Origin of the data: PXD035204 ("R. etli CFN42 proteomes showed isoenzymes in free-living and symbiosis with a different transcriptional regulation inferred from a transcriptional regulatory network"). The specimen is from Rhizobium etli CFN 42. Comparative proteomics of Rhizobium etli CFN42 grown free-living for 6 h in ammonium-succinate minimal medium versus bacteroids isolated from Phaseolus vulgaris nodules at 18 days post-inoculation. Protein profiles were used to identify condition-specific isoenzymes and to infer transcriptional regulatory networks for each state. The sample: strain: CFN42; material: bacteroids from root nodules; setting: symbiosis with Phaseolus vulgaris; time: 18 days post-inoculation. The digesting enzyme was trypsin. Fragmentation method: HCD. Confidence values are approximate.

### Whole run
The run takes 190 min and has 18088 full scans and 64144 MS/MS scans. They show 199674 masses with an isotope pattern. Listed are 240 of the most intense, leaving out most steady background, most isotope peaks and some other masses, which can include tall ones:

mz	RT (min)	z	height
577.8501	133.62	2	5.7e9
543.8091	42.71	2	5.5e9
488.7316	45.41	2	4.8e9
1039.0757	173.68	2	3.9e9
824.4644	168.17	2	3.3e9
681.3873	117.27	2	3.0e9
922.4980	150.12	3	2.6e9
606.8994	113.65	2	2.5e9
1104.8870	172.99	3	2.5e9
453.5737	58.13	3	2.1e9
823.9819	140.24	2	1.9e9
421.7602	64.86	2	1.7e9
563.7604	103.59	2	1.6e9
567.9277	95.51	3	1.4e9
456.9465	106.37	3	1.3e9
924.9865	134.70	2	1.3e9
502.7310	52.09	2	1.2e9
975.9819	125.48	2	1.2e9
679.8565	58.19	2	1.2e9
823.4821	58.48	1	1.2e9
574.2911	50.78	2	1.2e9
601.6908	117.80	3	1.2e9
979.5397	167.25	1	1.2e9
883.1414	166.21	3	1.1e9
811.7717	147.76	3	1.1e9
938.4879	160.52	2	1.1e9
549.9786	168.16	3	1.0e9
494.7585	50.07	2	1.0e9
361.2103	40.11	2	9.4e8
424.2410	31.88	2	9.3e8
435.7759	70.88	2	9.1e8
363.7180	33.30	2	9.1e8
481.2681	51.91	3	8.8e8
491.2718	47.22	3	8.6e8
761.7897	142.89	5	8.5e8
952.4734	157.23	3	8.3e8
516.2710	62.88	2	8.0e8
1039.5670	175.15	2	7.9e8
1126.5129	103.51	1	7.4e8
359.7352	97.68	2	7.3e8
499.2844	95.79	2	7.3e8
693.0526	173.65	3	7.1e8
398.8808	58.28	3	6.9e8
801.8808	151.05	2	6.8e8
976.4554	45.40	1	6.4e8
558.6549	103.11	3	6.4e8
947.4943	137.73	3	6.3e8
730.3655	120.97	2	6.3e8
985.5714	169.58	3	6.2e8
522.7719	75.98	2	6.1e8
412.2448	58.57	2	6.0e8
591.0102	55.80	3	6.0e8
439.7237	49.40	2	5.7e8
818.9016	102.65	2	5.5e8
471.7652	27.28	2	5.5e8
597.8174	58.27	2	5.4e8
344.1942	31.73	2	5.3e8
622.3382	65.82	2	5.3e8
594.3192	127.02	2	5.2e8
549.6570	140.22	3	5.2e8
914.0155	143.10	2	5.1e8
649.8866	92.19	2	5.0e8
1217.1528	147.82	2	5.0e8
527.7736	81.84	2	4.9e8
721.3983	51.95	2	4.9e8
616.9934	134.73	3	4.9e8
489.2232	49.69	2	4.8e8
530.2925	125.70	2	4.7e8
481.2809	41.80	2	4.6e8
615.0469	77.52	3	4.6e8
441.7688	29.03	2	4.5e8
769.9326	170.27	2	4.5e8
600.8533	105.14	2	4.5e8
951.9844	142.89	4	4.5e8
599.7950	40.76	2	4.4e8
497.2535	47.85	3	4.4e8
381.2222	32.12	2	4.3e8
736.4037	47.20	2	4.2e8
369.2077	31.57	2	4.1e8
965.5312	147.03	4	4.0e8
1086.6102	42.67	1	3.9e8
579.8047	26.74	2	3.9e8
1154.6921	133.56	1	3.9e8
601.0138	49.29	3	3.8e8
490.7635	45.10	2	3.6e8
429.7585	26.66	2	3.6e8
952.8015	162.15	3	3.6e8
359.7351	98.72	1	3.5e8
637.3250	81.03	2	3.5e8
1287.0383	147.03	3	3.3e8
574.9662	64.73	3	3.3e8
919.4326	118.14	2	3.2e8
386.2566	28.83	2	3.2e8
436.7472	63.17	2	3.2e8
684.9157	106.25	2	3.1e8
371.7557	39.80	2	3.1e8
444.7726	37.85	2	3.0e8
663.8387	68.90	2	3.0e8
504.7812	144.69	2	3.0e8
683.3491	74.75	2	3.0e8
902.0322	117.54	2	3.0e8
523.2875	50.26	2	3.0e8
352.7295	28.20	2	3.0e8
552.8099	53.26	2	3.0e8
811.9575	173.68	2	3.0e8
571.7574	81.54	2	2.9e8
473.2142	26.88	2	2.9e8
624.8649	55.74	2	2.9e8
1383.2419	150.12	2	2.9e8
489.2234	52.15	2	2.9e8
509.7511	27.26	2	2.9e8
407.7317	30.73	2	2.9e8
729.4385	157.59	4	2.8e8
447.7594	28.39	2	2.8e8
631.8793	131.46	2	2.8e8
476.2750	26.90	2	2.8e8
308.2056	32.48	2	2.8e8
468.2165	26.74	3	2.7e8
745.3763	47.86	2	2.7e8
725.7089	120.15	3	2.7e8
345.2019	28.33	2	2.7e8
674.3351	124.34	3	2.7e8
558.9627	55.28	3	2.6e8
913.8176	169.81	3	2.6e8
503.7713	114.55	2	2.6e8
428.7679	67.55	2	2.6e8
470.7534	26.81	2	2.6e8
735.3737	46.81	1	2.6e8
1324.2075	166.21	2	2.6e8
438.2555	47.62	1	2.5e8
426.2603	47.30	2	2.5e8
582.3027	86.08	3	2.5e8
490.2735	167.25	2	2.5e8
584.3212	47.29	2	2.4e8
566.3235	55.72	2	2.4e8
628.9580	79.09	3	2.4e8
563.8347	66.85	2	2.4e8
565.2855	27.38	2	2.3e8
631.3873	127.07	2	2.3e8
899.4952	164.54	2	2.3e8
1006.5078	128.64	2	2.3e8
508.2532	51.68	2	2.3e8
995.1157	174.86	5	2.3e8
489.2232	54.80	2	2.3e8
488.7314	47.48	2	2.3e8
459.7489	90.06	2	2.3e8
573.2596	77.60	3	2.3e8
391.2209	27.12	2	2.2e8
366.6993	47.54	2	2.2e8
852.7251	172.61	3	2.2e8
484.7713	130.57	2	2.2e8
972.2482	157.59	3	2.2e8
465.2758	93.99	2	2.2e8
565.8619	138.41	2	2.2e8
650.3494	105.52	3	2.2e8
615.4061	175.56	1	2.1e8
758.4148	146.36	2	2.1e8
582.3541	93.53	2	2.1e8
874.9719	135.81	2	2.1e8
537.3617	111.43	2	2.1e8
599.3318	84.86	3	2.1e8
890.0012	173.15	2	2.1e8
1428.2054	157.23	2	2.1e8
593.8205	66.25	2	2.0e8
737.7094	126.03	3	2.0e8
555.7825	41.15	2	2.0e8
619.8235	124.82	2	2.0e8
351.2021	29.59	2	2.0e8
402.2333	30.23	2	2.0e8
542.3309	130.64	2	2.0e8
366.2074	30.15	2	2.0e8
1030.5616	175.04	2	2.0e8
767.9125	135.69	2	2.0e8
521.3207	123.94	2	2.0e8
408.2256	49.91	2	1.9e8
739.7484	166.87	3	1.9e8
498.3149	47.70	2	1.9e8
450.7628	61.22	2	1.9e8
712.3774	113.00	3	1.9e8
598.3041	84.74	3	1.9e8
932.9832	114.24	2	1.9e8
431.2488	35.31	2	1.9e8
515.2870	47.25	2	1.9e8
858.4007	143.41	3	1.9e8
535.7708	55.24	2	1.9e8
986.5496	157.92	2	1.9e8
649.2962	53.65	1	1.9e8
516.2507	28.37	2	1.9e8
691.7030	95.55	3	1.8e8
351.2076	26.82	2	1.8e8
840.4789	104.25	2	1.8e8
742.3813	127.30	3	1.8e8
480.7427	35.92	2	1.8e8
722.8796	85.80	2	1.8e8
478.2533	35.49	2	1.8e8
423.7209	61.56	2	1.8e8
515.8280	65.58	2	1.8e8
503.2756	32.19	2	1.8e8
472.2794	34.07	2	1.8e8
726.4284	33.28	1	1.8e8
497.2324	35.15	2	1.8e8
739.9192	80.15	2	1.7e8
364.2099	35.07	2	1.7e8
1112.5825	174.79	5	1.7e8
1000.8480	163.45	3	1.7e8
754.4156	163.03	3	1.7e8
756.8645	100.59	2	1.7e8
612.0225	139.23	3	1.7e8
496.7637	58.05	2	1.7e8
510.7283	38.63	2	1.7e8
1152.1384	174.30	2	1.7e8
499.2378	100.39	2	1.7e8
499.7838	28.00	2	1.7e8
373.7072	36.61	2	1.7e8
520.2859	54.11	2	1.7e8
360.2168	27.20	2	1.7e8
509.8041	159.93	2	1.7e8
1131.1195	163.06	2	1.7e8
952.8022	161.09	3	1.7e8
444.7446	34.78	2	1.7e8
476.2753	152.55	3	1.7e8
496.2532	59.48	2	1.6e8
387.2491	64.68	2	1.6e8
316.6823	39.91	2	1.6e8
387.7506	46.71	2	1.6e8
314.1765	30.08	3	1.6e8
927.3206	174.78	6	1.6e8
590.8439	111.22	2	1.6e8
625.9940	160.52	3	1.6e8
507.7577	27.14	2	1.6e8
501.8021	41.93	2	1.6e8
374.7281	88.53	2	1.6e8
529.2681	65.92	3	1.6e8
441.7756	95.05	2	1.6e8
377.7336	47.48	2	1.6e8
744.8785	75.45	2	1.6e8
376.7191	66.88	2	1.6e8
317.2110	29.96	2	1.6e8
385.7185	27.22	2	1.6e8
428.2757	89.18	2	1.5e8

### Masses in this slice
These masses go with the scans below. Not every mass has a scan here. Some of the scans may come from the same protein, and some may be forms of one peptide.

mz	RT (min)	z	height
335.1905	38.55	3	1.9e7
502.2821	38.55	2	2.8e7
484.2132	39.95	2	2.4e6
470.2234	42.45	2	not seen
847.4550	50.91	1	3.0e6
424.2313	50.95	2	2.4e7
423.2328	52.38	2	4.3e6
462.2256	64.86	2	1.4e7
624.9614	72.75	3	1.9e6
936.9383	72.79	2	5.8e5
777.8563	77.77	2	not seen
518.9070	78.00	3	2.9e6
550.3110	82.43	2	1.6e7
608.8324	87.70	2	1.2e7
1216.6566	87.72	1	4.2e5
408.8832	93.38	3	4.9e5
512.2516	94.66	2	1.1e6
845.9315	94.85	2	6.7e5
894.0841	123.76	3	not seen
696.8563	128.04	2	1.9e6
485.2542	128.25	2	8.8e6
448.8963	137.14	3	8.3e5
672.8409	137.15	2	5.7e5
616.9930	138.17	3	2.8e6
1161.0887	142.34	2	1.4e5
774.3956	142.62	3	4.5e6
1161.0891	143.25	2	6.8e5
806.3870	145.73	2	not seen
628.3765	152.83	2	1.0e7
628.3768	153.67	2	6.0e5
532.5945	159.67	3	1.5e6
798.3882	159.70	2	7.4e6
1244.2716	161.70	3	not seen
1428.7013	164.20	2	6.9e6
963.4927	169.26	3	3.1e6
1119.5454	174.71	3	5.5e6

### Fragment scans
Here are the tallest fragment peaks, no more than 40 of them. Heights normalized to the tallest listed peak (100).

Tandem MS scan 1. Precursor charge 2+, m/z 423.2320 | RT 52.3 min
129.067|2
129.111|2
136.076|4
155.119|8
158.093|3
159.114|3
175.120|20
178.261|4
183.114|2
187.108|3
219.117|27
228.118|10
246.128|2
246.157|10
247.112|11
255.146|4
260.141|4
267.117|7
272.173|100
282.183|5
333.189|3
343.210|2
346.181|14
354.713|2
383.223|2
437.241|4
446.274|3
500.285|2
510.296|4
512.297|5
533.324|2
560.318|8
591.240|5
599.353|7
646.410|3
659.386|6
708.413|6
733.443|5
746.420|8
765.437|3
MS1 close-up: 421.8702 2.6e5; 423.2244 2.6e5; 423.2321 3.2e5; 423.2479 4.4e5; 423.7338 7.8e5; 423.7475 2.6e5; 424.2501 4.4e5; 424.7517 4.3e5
Call: M[+15.9949]VVIDPR (prob. 98%)
From: Homospermidine synthase protein (hss, Q2K4C7)
Annotated peaks: y1-NH3 = 158.093; y1 = 175.120; b2-CH4SO = 183.114; a2 = 219.117; b2 = 247.112; y2-NH3 = 255.146; y2 = 272.173; b3-CH4SO = 282.183; b3 = 346.181; y4 = 500.285; b5-CH4SO = 510.296; y5 = 599.353

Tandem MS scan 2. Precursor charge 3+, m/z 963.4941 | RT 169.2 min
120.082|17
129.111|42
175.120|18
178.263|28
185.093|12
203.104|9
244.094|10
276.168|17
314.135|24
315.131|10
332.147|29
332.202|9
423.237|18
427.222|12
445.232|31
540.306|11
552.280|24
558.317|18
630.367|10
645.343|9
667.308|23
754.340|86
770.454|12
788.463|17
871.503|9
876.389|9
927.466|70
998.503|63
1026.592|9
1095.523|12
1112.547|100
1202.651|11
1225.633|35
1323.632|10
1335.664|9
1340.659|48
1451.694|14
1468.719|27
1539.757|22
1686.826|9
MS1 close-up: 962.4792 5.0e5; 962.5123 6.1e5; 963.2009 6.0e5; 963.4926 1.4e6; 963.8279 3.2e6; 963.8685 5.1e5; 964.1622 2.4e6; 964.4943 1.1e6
Call: none found

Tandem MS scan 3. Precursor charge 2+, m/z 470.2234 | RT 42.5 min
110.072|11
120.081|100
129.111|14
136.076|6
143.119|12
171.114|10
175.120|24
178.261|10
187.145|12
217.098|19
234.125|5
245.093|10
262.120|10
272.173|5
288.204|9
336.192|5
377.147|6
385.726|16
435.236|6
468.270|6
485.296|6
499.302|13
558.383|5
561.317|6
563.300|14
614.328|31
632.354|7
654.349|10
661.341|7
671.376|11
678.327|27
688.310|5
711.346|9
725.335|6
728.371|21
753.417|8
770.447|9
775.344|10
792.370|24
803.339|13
Call: FNDQM[+15.9949]LR (prob. 99%)
From: Hypothetical conserved protein (RHE_PD00232, Q8KLC1)
Annotated peaks: imm F = 120.081; y1 = 175.120; a2 = 234.125; b2-NH3 = 245.093; b2 = 262.120; y2 = 288.204; b3 = 377.147; y3 = 435.236; y4-CH4SO = 499.302; y4 = 563.300; y5-CH4SO = 614.328; y5 = 678.327; y6-CH4SO = 728.371; y6-NH3 = 775.344; y6 = 792.370

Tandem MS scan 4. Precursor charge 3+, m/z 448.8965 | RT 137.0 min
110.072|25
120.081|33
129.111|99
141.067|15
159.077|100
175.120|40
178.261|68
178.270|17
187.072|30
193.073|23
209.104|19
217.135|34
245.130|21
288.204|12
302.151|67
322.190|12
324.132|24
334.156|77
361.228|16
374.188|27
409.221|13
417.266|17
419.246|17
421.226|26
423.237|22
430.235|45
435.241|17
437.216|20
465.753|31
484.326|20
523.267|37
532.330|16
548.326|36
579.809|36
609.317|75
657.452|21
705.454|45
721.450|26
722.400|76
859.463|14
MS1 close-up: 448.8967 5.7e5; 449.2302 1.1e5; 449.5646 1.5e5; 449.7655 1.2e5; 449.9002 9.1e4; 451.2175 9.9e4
Call: DALDAHLWTFR (prob. 99%)
From: DNA polymerase III, chi subunit protein (RHE_CH01457, Q2KA76)
Annotated peaks: imm H = 110.072; imm F = 120.081; a2 = 159.077; y1 = 175.120; b2 = 187.072; internal AH = 209.104; y2 = 322.190; internal DAH = 324.132; y6-H2O^2 = 421.226; y3 = 423.237; y6^2 = 430.235; internal LDAH = 437.216; y7^2 = 465.753; y8^2 = 523.267; y9^2 = 579.809; y4 = 609.317; y5 = 722.400; y6 = 859.463

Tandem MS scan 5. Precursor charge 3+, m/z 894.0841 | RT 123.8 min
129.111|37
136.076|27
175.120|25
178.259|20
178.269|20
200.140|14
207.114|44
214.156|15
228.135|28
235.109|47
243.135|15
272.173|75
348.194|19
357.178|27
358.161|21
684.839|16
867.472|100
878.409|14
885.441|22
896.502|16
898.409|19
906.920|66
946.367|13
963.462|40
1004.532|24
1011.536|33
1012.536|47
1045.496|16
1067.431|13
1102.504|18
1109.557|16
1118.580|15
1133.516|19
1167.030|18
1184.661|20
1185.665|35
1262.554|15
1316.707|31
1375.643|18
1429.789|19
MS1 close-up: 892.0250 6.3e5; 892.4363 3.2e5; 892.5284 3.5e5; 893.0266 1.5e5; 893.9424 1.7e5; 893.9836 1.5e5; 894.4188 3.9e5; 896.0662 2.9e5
Call: AYIEDYLGSNADSYNHPNAAIEPR (prob. 99%)
From: Probable sugar ABC transporter, substrate-binding protein (RHE_PC00103, Q2K1E9)
Annotated peaks: imm Y = 136.076; y1 = 175.120; a2 = 207.114; b2 = 235.109; internal IE = 243.135; y2 = 272.173; b3 = 348.194; internal IED = 358.161; y12^2 = 684.839; y8 = 867.472; y16^2 = 878.409; y17-NH3^2 = 898.409; y17^2 = 906.920; y18^2 = 963.462; y9 = 1004.532; y20^2 = 1102.504; y10 = 1118.580; y21^2 = 1167.030

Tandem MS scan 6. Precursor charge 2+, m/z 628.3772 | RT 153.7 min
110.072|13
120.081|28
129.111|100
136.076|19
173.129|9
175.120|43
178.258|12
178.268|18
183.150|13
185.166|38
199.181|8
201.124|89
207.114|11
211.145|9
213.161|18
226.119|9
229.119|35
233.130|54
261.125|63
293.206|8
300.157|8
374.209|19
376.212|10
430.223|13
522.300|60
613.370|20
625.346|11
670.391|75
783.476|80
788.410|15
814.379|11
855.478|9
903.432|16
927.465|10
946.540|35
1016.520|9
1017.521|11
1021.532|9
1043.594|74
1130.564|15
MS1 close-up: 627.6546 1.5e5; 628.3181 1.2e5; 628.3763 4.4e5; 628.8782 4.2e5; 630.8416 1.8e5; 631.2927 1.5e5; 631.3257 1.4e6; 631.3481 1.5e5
Call: IVPYLGPDLLR (prob. 99%)
From: Hypothetical conserved protein (RHE_PD00232, Q8KLC1)
Annotated peaks: imm Y = 136.076; y1 = 175.120; a2 = 185.166; internal DL-CO = 201.124; b2 = 213.161; internal DL = 229.119; internal PY-CO = 233.130; internal PY = 261.125; internal PYL = 374.209; y9^2 = 522.300; y5 = 613.370; y6 = 670.391; y7 = 783.476; y8 = 946.540; y9 = 1043.594

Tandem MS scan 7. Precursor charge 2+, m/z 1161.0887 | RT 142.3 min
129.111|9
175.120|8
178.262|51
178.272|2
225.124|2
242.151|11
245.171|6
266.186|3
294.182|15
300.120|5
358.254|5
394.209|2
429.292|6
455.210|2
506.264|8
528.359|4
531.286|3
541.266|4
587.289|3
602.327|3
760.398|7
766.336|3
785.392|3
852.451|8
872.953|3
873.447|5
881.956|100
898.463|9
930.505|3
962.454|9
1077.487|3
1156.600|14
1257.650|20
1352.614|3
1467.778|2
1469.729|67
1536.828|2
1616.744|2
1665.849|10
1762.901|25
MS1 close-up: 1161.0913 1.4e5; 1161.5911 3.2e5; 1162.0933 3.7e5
Call: LQSTEPPVPDTPEAVSAALNER (prob. 99%)
From: Hypothetical conserved protein (RHE_PD00232, Q8KLC1)
Annotated peaks: y1 = 175.120; b2-NH3 = 225.124; b2 = 242.151; internal PPV = 294.182; internal PPVPD = 506.264; y4 = 531.286; b5-H2O = 541.266; y5 = 602.327; y7 = 760.398; b8 = 852.451; y17-H2O^2 = 872.953; y17-NH3^2 = 873.447; y17^2 = 881.956; y9 = 930.505; y11 = 1156.600; y12 = 1257.650; y14 = 1469.729; y16 = 1665.849; y17 = 1762.901

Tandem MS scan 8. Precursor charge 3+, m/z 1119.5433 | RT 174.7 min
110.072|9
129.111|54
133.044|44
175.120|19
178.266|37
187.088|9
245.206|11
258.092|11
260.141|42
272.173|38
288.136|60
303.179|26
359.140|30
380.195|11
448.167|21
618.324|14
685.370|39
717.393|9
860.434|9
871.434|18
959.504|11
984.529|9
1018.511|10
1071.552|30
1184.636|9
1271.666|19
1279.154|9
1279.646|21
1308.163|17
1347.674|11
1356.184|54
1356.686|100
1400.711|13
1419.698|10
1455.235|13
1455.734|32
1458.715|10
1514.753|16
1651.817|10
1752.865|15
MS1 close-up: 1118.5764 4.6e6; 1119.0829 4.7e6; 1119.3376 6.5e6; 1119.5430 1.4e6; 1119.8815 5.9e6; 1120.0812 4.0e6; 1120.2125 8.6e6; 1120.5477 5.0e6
Call: TWC[+57.0215]PTPGPQYGFLVTHNESISIADYFTVR (prob. 99%)
From: Homospermidine synthase protein (hss, Q2K4C7)
Annotated peaks: imm H = 110.072; imm C(cam) = 133.044; y1 = 175.120; internal C[+57.0215]P = 258.092; a2 = 260.141; b2 = 288.136; internal C[+57.0215]PT = 359.140; internal PGPQ = 380.195; b3 = 448.167; y5 = 685.370; y7 = 871.434; y8 = 984.529; y9 = 1071.552; y10 = 1184.636; y11 = 1271.666; y22^2 = 1279.154; y22^2 iso1 = 1279.646; y24-NH3^2 = 1347.674; y24^2 = 1356.184; y24^2 iso1 = 1356.686; y12 = 1400.711; y26^2 = 1455.235; y26^2 iso1 = 1455.734; y13 = 1514.753; y14 = 1651.817; y15 = 1752.865

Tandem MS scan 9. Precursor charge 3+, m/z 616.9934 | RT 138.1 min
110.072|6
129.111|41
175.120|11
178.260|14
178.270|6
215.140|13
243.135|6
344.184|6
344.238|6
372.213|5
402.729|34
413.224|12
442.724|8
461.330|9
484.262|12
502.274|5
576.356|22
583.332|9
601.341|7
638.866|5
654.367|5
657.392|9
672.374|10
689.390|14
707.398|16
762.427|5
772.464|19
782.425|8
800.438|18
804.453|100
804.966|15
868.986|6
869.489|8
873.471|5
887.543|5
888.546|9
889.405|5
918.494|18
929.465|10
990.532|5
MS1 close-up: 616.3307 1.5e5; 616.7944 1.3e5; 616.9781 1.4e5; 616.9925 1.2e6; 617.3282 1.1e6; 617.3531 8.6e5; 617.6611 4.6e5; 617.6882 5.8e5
Call: unidentified

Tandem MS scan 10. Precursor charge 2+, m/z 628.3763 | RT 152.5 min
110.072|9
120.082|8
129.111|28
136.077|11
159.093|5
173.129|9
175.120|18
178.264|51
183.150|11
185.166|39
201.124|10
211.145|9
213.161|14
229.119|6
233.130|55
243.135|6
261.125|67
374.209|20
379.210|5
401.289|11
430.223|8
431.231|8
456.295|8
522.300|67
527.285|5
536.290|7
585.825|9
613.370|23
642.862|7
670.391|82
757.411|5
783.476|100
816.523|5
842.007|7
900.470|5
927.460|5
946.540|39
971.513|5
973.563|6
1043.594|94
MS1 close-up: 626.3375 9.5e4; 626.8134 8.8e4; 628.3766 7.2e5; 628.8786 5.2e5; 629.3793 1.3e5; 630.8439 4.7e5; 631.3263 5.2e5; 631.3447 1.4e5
The same precursor as scan 6. Shared peaks include that scan's b2, y1, y5, y6, y7, y8, y9 and y9^2.
Call: IVPYLGPDLLR (prob. 99%)
From: Hypothetical conserved protein (RHE_PD00232, Q8KLC1)
Annotated peaks: imm Y = 136.077; y1 = 175.120; a2 = 185.166; internal DL-CO = 201.124; b2 = 213.161; internal DL = 229.119; internal PY-CO = 233.130; internal PY = 261.125; internal PYL = 374.209; y3 = 401.289; internal PYLG = 431.231; y9^2 = 522.300; y5 = 613.370; y6 = 670.391; y7 = 783.476; y8 = 946.540; y9 = 1043.594

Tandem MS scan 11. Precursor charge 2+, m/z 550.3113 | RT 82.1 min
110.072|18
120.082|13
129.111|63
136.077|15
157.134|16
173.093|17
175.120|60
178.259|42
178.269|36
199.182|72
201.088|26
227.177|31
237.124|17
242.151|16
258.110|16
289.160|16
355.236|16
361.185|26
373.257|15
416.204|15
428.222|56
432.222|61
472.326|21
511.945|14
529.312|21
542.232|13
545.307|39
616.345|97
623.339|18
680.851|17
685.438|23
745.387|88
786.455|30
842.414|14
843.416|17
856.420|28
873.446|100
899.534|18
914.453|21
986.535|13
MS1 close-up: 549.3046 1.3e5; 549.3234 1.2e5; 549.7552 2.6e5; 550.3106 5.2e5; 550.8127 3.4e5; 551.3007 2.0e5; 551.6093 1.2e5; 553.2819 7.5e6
Call: LLQEALAADR (prob. 99%)
From: Hypothetical conserved protein (RHE_PD00232, Q8KLC1)
Annotated peaks: internal EA-CO = 173.093; y1 = 175.120; a2 = 199.182; internal EA = 201.088; b2 = 227.177; internal LQ = 242.151; internal QE = 258.110; b3 = 355.236; y3 = 361.185; y8-H2O^2 = 428.222; y4 = 432.222; y5 = 545.307; y6 = 616.345; y7 = 745.387; y8-NH3 = 856.420; y8 = 873.446; y9 = 986.535

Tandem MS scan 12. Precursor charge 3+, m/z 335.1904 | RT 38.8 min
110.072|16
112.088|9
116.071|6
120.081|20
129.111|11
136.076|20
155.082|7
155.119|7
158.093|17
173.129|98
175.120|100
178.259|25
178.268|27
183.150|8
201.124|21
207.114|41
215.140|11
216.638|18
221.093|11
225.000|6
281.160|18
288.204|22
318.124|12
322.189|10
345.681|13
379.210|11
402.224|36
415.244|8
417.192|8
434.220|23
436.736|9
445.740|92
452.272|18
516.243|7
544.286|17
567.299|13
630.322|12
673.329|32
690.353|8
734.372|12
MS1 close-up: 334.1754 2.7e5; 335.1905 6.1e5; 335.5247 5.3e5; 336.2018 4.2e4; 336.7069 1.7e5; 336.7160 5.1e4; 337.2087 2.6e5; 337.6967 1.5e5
Call: LSLEETRR (prob. 99%)
From: Homospermidine synthase protein (hss, Q2K4C7)
Annotated peaks: imm R-NH3 = 112.088; y1-NH3 = 158.093; a2 = 173.129; y1 = 175.120; b2 = 201.124; y3^2 = 216.638; y4^2 = 281.160; y5^2 = 345.681; y6^2 = 402.224; y3-NH3 = 415.244; y7-H2O^2 = 436.736; y7^2 = 445.740; internal EETR = 516.243; y4-NH3 = 544.286; y5 = 690.353

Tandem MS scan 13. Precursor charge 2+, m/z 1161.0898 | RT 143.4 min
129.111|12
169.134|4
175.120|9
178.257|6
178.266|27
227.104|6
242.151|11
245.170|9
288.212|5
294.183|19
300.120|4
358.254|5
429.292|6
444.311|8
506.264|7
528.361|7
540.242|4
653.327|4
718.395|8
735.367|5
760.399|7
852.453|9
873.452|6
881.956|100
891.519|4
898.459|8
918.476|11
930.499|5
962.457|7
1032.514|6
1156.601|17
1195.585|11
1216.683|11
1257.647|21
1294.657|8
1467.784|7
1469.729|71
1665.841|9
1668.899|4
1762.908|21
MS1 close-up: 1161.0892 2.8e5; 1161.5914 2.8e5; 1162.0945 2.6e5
The same precursor as scan 7. Recurring here: scan 7's y7, y9, y11, y12, y14, y16, y17 and y17^2.
Call: LQSTEPPVPDTPEAVSAALNER (prob. 90%)
From: Hypothetical conserved protein (RHE_PD00232, Q8KLC1)
Annotated peaks: y1 = 175.120; internal EP = 227.104; b2 = 242.151; internal PPV = 294.183; internal PPVPD = 506.264; y14^2 = 735.367; y7 = 760.399; b8 = 852.453; y17^2 = 881.956; y9 = 930.499; y11 = 1156.601; y12 = 1257.647; y14 = 1469.729; y16 = 1665.841; y17 = 1762.908

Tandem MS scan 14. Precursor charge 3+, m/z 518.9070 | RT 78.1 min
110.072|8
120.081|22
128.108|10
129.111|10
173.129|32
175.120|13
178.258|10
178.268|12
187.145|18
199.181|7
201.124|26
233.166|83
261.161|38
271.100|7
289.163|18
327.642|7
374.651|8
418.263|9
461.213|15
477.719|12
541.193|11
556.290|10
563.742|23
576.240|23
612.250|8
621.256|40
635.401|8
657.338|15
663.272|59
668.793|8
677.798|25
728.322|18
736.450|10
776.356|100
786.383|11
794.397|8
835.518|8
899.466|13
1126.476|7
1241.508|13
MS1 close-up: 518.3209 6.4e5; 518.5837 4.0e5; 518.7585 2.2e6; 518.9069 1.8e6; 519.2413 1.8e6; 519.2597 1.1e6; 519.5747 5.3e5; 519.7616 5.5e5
Call: VTIDGDC[+57.0215]HTFAYR (prob. 99%)
From: Probable sugar ABC transporter, substrate-binding protein (RHE_PC00103, Q2K1E9)
Annotated peaks: imm H = 110.072; imm F = 120.081; a2 = 173.129; y1 = 175.120; b2 = 201.124; y7^2 = 477.719; y4 = 556.290; y9^2 = 563.742; y10-H2O^2 = 612.250; y10^2 = 621.256; y5 = 657.338; y11-H2O^2 = 668.793; y11^2 = 677.798; y12^2 = 728.322; y6 = 794.397; y9 = 1126.476; y10 = 1241.508

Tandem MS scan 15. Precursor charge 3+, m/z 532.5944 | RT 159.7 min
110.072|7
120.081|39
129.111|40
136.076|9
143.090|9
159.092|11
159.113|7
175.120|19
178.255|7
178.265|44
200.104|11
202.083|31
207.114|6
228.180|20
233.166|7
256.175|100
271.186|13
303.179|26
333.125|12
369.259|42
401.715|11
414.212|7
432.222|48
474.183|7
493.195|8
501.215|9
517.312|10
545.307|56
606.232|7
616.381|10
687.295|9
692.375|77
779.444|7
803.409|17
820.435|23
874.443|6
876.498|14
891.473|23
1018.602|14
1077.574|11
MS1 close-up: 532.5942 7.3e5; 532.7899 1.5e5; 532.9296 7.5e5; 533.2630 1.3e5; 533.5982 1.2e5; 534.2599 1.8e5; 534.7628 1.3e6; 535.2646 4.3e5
Call: SNMWSVAQFIEQR (prob. 99%)
From: Hypothetical conserved protein (RHE_PD00232, Q8KLC1)
Annotated peaks: imm F = 120.081; imm W = 159.092; y1 = 175.120; internal AQ = 200.104; b2 = 202.083; y2 = 303.179; b3 = 333.125; y6-H2O^2 = 401.715; y3-H2O = 414.212; y3 = 432.222; y4 = 545.307; b5 = 606.232; b6-H2O = 687.295; y5 = 692.375; y6-NH3 = 803.409; y6 = 820.435; y7-NH3 = 874.443; y7 = 891.473; y9 = 1077.574

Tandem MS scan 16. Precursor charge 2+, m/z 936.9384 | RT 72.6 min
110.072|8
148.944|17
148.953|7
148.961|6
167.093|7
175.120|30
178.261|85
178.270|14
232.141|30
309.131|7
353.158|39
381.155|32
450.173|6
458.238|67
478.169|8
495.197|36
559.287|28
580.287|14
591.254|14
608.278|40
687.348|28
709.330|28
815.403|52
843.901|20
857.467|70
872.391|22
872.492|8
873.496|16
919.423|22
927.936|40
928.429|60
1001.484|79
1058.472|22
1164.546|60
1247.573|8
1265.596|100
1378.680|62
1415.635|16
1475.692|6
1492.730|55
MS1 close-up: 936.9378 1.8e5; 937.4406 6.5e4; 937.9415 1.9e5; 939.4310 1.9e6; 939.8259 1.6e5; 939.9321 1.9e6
Call: GEGHNLTYWQQTPEGR (prob. 99%)
From: DNA polymerase III, chi subunit protein (RHE_CH01457, Q2KA76)
Annotated peaks: imm H = 110.072; y1 = 175.120; y2 = 232.141; internal GHN = 309.131; a4 = 353.158; b4 = 381.155; y4 = 458.238; b5-NH3 = 478.169; b5 = 495.197; y5 = 559.287; a6 = 580.287; b6-NH3 = 591.254; b6 = 608.278; y6 = 687.348; b7 = 709.330; y7 = 815.403; y14^2 = 843.901; b8 = 872.391; precursor-H2O^2 = 927.936; precursor-NH3^2 = 928.429; y8 = 1001.484; b9 = 1058.472; y9 = 1164.546; y10-H2O = 1247.573; y10 = 1265.596; y11 = 1378.680; b12 = 1415.635; y12-NH3 = 1475.692; y12 = 1492.730

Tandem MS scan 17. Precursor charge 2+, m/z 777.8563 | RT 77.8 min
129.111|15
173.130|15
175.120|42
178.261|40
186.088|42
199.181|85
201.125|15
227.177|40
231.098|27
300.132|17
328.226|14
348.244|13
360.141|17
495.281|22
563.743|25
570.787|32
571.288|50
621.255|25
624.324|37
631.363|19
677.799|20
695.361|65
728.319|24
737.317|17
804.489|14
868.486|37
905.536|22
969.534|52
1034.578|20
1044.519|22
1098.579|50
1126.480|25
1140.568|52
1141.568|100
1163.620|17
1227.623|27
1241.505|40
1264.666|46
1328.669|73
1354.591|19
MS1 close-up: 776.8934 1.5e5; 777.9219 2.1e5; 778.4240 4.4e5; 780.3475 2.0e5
Same neutral mass as scan 14, at another charge and at about the same time. Recurring here: that scan's b2, y1, y9, y9^2, y10, y10^2, y11^2 and y12^2.
Call: VTIDGDC[+57.0215]HTFAYR (prob. 90%)
From: Probable sugar ABC transporter, substrate-binding protein (RHE_PC00103, Q2K1E9)
Annotated peaks: a2 = 173.130; y1 = 175.120; b2 = 201.125; y9^2 = 563.743; y10^2 = 621.255; y11^2 = 677.799; y12^2 = 728.319; y9 = 1126.480; y10 = 1241.505; y11 = 1354.591

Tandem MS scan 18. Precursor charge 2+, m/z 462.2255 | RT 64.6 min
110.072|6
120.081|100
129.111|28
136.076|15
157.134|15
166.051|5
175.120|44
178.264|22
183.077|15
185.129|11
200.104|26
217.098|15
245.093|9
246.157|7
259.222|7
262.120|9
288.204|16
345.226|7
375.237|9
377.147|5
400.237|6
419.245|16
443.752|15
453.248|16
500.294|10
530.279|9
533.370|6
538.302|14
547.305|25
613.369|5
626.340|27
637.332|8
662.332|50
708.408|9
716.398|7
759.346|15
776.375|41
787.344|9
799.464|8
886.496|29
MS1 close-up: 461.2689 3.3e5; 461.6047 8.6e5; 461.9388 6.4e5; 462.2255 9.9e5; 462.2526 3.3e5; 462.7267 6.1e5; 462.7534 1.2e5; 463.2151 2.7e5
Relative to scan 3, the neutral mass is about 16.00 Da lighter. Shared peaks include scan 3's b2, b3, y1 and y2. Moved by the same mass: that scan's y3 to 419.245, y4 to 547.305, y5 to 662.332, y6 to 776.375.
Call: FNDQMLR (prob. 99%)
From: Hypothetical conserved protein (RHE_PD00232, Q8KLC1)
Annotated peaks: imm F = 120.081; y1 = 175.120; b2-NH3 = 245.093; b2 = 262.120; y2 = 288.204; b3 = 377.147; y3 = 419.245; y4-NH3 = 530.279; y4 = 547.305; y5 = 662.332; y6-NH3 = 759.346; y6 = 776.375

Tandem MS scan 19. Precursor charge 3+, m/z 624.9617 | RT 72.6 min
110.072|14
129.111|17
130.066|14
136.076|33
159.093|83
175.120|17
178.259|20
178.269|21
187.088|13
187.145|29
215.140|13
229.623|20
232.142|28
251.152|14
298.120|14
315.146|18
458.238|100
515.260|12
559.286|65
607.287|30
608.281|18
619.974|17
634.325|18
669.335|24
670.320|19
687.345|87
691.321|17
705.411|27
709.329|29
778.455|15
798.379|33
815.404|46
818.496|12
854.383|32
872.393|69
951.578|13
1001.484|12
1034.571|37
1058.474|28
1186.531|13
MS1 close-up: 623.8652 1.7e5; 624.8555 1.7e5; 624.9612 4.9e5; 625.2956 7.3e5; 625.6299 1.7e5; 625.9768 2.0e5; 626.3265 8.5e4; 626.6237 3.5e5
The same neutral mass as scan 16, in a different charge state and at about the same time. The peaks in common include that scan's b9, y1, y2, y4, y5, y6, y7 and y8.
Call: GEGHNLTYWQQTPEGR (prob. 99%)
From: DNA polymerase III, chi subunit protein (RHE_CH01457, Q2KA76)
Annotated peaks: imm H = 110.072; imm Y = 136.076; imm W = 159.093; y1 = 175.120; internal LT-CO = 187.145; internal LT = 215.140; y4^2 = 229.623; y2 = 232.142; internal WQ = 315.146; y4 = 458.238; y5 = 559.286; b6 = 608.281; y6-H2O = 669.335; y6-NH3 = 670.320; y6 = 687.345; b7-H2O = 691.321; b7 = 709.329; y7-NH3 = 798.379; y7 = 815.404; b8-H2O = 854.383; b8 = 872.393; y8 = 1001.484; b9 = 1058.474; b10 = 1186.531

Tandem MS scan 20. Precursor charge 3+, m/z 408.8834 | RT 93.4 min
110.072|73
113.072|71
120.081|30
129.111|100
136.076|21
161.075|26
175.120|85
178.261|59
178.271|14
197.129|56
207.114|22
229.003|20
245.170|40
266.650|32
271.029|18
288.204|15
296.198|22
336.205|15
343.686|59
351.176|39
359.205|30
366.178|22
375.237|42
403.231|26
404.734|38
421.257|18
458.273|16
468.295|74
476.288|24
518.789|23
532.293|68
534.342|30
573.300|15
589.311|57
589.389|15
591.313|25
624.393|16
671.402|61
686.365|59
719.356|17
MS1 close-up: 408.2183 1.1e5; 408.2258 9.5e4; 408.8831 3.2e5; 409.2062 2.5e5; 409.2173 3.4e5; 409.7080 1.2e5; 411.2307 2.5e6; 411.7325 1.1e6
Call: GMDLHHLFVR (prob. 99%)
From: Probable acetyltransferase protein (RHE_CH01217, Q2KAW4)
Annotated peaks: imm H = 110.072; imm F = 120.081; a2 = 161.075; y1 = 175.120; y5^2 = 336.205; internal DLH = 366.178; y6^2 = 404.734; y3 = 421.257; y8^2 = 518.789; y4 = 534.342; y5 = 671.402

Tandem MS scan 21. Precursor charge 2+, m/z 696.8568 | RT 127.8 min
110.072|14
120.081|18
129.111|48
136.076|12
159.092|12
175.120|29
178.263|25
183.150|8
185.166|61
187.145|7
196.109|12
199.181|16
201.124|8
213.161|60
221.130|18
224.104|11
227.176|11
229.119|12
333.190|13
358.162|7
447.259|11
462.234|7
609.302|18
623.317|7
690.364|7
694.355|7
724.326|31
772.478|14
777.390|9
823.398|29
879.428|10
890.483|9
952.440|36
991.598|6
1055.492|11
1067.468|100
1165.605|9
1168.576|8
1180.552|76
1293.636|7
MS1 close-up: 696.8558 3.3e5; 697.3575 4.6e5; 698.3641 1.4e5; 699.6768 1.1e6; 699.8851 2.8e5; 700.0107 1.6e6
Call: VLIDEVDFEGTR (prob. 99%)
From: DNA topoisomerase 4 subunit B (parE, Q2K867)
Annotated peaks: imm F = 120.081; y1 = 175.120; a2 = 185.166; internal LI-CO = 199.181; internal ID-CO = 201.124; b2 = 213.161; internal LI = 227.176; internal ID = 229.119; y3 = 333.190; internal IDE = 358.162; y4 = 462.234; y5 = 609.302; y6 = 724.326; y7 = 823.398; y8 = 952.440; y9 = 1067.468; y10 = 1180.552; y11 = 1293.636

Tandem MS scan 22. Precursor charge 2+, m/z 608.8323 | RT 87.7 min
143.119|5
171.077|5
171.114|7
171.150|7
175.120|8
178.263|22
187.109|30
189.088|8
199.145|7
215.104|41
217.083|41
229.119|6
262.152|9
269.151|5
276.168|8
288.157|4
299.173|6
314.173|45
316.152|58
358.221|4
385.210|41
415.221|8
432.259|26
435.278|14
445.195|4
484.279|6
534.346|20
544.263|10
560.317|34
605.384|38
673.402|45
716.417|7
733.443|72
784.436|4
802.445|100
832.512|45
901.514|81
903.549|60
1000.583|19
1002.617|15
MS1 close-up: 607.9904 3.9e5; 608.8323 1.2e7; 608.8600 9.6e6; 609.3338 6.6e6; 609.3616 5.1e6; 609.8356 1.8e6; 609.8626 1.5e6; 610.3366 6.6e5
Call: TDVVEIQGVTR (prob. 99%)
From: Hypothetical conserved protein (RHE_PD00232, Q8KLC1)
Annotated peaks: internal VV-CO = 171.150; y1 = 175.120; internal DV-CO = 187.109; a2 = 189.088; internal VV = 199.145; internal DV = 215.104; b2 = 217.083; internal VE = 229.119; y2 = 276.168; a3 = 288.157; internal IQG = 299.173; internal DVV = 314.173; b3 = 316.152; b4 = 415.221; y4 = 432.259; b5 = 544.263; y5 = 560.317; y6 = 673.402; y7-H2O = 784.436; y7 = 802.445; y8 = 901.514; y9 = 1000.583

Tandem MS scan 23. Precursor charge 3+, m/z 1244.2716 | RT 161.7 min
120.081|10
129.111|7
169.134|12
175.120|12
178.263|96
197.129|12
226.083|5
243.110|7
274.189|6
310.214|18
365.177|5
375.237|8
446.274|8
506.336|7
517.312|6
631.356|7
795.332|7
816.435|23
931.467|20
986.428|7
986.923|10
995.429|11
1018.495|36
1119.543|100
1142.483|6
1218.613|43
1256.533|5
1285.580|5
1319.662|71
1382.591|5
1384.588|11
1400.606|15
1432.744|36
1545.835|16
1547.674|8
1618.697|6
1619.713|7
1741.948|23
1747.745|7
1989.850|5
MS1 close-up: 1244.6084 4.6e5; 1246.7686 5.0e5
Call: EESFLPHGTDTADFAENQPVLLTVTSDNANAATVR (prob. 99%)
From: DNA polymerase III, chi subunit protein (RHE_CH01457, Q2KA76)
Annotated peaks: imm F = 120.081; internal PV-CO = 169.134; y1 = 175.120; internal PV = 197.129; internal NQ = 243.110; y2 = 274.189; internal PVL = 310.214; y3 = 375.237; y4 = 446.274; y5 = 517.312; y6 = 631.356; y8 = 816.435; y9 = 931.467; b18-H2O^2 = 986.428; b18-NH3^2 = 986.923; b18^2 = 995.429; y10 = 1018.495; y11 = 1119.543; y12 = 1218.613; b12 = 1285.580; y13 = 1319.662; b13-H2O = 1382.591; b13 = 1400.606; y14 = 1432.744; y15 = 1545.835; b14 = 1547.674; b15 = 1618.697; b15 iso1 = 1619.713; y17 = 1741.948; b16 = 1747.745; b18 = 1989.850

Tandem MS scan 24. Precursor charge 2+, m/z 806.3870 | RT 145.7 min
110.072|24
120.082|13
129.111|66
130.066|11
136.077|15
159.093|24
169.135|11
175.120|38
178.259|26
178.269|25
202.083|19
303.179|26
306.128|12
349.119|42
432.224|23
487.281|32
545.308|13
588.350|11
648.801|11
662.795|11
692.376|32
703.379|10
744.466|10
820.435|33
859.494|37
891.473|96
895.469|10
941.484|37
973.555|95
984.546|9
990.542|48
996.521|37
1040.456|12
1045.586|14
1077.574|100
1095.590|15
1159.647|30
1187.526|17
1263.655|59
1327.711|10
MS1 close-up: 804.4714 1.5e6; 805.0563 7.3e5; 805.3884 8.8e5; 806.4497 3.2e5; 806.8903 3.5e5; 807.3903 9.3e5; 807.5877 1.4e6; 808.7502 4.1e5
Relative to scan 15, this peptide measures about 16.00 Da heavier. The peaks in common include that scan's y1, y2, y3, y4, y5, y6, y7 and y9. Shifted by that mass: scan 15's b3 to 349.119.
Call: SNM[+15.9949]WSVAQFIEQR (prob. 99%)
From: Hypothetical conserved protein (RHE_PD00232, Q8KLC1)
Annotated peaks: imm F = 120.082; imm W = 159.093; y1 = 175.120; b2 = 202.083; y2 = 303.179; b3 = 349.119; y3 = 432.224; y4 = 545.308; y5 = 692.376; y6 = 820.435; y7 = 891.473; y8 = 990.542; y9 = 1077.574; y10 = 1263.655

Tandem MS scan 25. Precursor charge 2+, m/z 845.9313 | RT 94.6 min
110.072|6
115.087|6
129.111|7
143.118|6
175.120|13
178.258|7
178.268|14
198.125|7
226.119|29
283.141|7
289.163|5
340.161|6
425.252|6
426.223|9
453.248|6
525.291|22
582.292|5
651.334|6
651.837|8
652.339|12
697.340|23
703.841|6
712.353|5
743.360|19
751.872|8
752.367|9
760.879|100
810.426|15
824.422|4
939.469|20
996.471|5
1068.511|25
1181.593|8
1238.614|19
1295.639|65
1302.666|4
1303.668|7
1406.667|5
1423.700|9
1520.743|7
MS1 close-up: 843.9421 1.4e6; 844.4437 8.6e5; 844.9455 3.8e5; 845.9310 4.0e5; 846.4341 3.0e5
Call: GLPQGGLEELGDVHNR (prob. 99%)
From: DNA topoisomerase 4 subunit B (parE, Q2K867)
Annotated peaks: imm H = 110.072; a2 = 143.118; y1 = 175.120; internal PQ-CO = 198.125; internal PQ = 226.119; internal PQG = 283.141; y2 = 289.163; internal PQGG = 340.161; a5 = 425.252; y3 = 426.223; b5 = 453.248; y4 = 525.291; y10-H2O^2 = 582.292; y6 = 697.340; y13-NH3^2 = 703.841; y13^2 = 712.353; y14-H2O^2 = 751.872; y14-NH3^2 = 752.367; y14^2 = 760.879; y7 = 810.426; y8 = 939.469; y9 = 1068.511; y10 = 1181.593; y11 = 1238.614; y12 = 1295.639; y13-NH3 = 1406.667; y13 = 1423.700; y14 = 1520.743

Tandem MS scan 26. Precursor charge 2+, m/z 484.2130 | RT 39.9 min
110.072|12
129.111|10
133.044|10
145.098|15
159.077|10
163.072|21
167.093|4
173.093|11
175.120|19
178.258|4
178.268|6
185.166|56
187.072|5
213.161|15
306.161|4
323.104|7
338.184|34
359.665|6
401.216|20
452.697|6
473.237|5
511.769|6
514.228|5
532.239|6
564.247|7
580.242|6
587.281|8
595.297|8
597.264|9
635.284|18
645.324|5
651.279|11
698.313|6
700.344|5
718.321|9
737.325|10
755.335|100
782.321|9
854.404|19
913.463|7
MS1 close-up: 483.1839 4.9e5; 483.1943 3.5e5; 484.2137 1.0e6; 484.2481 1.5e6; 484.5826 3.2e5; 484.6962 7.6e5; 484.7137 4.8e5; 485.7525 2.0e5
Call: TASASNLC[+57.0215]SG (prob. 80%)
From: Hypothetical conserved protein (RHE_PD00232, Q8KLC1), if the peptide is right
Annotated peaks: imm C(cam) = 133.044; a2 = 145.098; y2 = 163.072; b2 = 173.093; y3 = 323.104; b6-H2O = 514.228; b6 = 532.239; b7 = 645.324
Probably mixed in: IVGTSGDYR/2 at m/z 484.25, with y1 = 175.120; b2 = 213.161; y2 = 338.184; y5 = 597.264; y6 = 698.313; y7 = 755.335; y8 = 854.404

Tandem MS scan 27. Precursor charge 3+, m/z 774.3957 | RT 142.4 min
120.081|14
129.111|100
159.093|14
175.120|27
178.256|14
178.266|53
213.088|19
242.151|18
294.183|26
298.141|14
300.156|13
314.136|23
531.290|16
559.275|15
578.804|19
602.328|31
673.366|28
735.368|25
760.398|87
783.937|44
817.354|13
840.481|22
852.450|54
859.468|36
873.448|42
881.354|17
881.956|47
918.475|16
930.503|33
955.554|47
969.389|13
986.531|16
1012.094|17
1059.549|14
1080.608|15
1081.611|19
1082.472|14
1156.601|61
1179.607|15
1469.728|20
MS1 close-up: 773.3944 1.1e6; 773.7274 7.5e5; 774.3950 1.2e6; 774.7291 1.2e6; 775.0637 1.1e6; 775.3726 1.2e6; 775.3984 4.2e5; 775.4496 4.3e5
Same neutral mass as scan 13, in a different charge state. Recurring here: that scan's b8, y1, y7, y9, y11, y14, y14^2 and y17^2.
Call: LQSTEPPVPDTPEAVSAALNER (prob. 99%)
From: Hypothetical conserved protein (RHE_PD00232, Q8KLC1)
Annotated peaks: y1 = 175.120; internal PD = 213.088; b2 = 242.151; internal PPV = 294.183; internal PEA = 298.141; internal EAV = 300.156; internal PDT = 314.136; y4 = 531.290; b5 = 559.275; y11^2 = 578.804; y5 = 602.328; y6 = 673.366; y14^2 = 735.368; y7 = 760.398; b8 = 852.450; y8 = 859.468; y17-NH3^2 = 873.448; y17^2 = 881.956; y9 = 930.503; y10 = 1059.549; y11 = 1156.601; y14 = 1469.728

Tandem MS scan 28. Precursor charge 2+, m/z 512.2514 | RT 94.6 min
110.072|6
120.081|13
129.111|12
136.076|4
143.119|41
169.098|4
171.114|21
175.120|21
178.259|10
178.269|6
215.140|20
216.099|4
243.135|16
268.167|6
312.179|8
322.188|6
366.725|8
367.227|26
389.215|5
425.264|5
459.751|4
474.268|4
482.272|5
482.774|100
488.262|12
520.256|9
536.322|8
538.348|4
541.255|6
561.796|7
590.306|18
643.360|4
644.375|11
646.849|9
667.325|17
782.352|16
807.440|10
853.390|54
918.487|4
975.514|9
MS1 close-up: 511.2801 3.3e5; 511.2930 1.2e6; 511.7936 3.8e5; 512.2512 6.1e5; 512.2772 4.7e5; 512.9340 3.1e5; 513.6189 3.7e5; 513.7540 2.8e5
Call: AVADFMVDR (prob. 99%)
From: Probable NAD(P)H-dependent FMN reductase protein (RHE_PD00120, Q8KL37)
Annotated peaks: imm F = 120.081; a2 = 143.119; b2 = 171.114; y1 = 175.120; y3 = 389.215; y4 = 520.256; y5 = 667.325; y6 = 782.352; y7 = 853.390

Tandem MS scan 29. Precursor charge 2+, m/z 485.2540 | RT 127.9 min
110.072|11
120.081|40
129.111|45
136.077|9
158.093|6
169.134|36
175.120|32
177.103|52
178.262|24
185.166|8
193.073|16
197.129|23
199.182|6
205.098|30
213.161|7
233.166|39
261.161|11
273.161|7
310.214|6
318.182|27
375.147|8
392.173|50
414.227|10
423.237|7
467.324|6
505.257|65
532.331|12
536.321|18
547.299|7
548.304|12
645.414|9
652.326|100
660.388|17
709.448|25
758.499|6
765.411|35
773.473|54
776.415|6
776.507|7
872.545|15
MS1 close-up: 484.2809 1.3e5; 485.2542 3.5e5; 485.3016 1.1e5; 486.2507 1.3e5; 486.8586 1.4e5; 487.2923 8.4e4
Call: GFLFIGC[+57.0215]R (prob. 99%)
From: Hypothetical conserved protein (RHE_PD00232, Q8KLC1)
Annotated peaks: imm F = 120.081; y1-NH3 = 158.093; y1 = 175.120; a2 = 177.103; b2 = 205.098; internal FL-CO = 233.166; internal FL = 261.161; b3 = 318.182; y3-NH3 = 375.147; y3 = 392.173; y4 = 505.257; y5 = 652.326; y6 = 765.411

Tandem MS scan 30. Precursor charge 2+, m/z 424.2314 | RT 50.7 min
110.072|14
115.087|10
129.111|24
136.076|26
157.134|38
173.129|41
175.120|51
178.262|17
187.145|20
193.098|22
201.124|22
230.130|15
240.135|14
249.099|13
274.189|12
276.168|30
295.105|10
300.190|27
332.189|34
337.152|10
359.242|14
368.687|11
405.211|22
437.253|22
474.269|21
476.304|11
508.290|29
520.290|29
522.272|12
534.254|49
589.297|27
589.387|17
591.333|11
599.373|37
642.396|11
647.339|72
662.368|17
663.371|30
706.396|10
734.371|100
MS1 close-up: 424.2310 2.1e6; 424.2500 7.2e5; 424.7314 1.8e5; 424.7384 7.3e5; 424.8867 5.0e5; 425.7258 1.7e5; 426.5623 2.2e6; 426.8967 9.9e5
Relative to scan 12, this peptide measures about 156.10 Da lighter. Shared peaks include scan 12's b2 and y1. Moved by the same mass: that scan's y5 to 534.254 (y4 here).
Call: LSLEETR (prob. 99%)
From: Homospermidine synthase protein (hss, Q2K4C7)
Annotated peaks: a2 = 173.129; y1 = 175.120; b2 = 201.124; y2 = 276.168; y3 = 405.211; y4 = 534.254; y5 = 647.339; y6 = 734.371

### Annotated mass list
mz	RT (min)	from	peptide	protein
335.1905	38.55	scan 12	LSLEETRR	hss
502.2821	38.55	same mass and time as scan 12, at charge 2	LSLEETRR	hss
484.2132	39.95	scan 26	TASASNLC[+57.0215]SG (uncertain)	Hypothetical conserved protein (Q8KLC1), if the peptide is right
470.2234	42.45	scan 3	FNDQM[+15.9949]LR	Hypothetical conserved protein (Q8KLC1)
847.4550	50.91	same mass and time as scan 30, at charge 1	LSLEETR	hss
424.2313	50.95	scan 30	LSLEETR	hss
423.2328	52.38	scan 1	M[+15.9949]VVIDPR	hss
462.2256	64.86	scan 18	FNDQMLR	Hypothetical conserved protein (Q8KLC1)
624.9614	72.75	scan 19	GEGHNLTYWQQTPEGR	DNA polymerase III, chi subunit protein (Q2KA76)
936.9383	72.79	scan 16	GEGHNLTYWQQTPEGR	DNA polymerase III, chi subunit protein (Q2KA76)
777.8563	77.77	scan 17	VTIDGDC[+57.0215]HTFAYR	Probable sugar ABC transporter, substrate-binding protein (Q2K1E9)
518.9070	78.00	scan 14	VTIDGDC[+57.0215]HTFAYR	Probable sugar ABC transporter, substrate-binding protein (Q2K1E9)
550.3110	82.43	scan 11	LLQEALAADR	Hypothetical conserved protein (Q8KLC1)
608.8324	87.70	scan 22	TDVVEIQGVTR	Hypothetical conserved protein (Q8KLC1)
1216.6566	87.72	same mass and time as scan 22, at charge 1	TDVVEIQGVTR	Hypothetical conserved protein (Q8KLC1)
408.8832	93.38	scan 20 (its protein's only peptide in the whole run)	GMDLHHLFVR	Probable acetyltransferase protein (Q2KAW4) (rests on one peptide)
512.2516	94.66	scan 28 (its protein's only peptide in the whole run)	AVADFMVDR	Probable NAD(P)H-dependent FMN reductase protein (Q8KL37) (rests on one peptide)
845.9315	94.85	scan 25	GLPQGGLEELGDVHNR	parE
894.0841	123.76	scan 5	AYIEDYLGSNADSYNHPNAAIEPR	Probable sugar ABC transporter, substrate-binding protein (Q2K1E9)
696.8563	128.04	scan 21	VLIDEVDFEGTR	parE
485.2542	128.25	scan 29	GFLFIGC[+57.0215]R	Hypothetical conserved protein (Q8KLC1)
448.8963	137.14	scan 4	DALDAHLWTFR	DNA polymerase III, chi subunit protein (Q2KA76)
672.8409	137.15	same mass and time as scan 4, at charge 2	DALDAHLWTFR	DNA polymerase III, chi subunit protein (Q2KA76)
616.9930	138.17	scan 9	unknown	-
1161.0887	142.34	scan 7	LQSTEPPVPDTPEAVSAALNER	Hypothetical conserved protein (Q8KLC1)
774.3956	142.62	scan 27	LQSTEPPVPDTPEAVSAALNER	Hypothetical conserved protein (Q8KLC1)
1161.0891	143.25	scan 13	LQSTEPPVPDTPEAVSAALNER	Hypothetical conserved protein (Q8KLC1)
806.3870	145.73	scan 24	SNM[+15.9949]WSVAQFIEQR	Hypothetical conserved protein (Q8KLC1)
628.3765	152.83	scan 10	IVPYLGPDLLR	Hypothetical conserved protein (Q8KLC1)
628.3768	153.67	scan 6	IVPYLGPDLLR	Hypothetical conserved protein (Q8KLC1)
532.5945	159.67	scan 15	SNMWSVAQFIEQR	Hypothetical conserved protein (Q8KLC1)
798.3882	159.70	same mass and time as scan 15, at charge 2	SNMWSVAQFIEQR	Hypothetical conserved protein (Q8KLC1)
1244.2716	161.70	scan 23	EESFLPHGTDTADFAENQPVLLTVTSDNANAATVR	DNA polymerase III, chi subunit protein (Q2KA76)
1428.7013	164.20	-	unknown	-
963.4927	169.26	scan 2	unknown	-
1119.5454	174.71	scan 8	TWC[+57.0215]PTPGPQYGFLVTHNESISIADYFTVR	hss

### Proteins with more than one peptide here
- Scans 1, 8, 12 and 30: 4 peptides of Homospermidine synthase protein (hss, Q2K4C7). These scans cover residues 43-49, 287-315 and 388-395 of its 483 residues.
- Scans 3, 6, 7, 10, 11, 13, 15, 18, 22, 24, 27 and 29: 7 peptides of Hypothetical conserved protein (RHE_PD00232, Q8KLC1). These scans cover residues 24-66, 75-87, 141-151 and 225-239 of its 312 residues. Scan 26 may belong here too.
- Scans 4, 16, 19 and 23: 3 peptides of DNA polymerase III, chi subunit protein (RHE_CH01457, Q2KA76). These scans cover residues 43-88 and 129-144 of its 149 residues.
- Scans 5, 14 and 17: 2 peptides of Probable sugar ABC transporter, substrate-binding protein (RHE_PC00103, Q2K1E9). These scans cover residues 202-214 and 464-487 of its 546 residues.
- Scans 21 and 25: 2 peptides of DNA topoisomerase 4 subunit B (parE, Q2K867). These scans cover residues 164-179 and 619-630 of its 660 residues.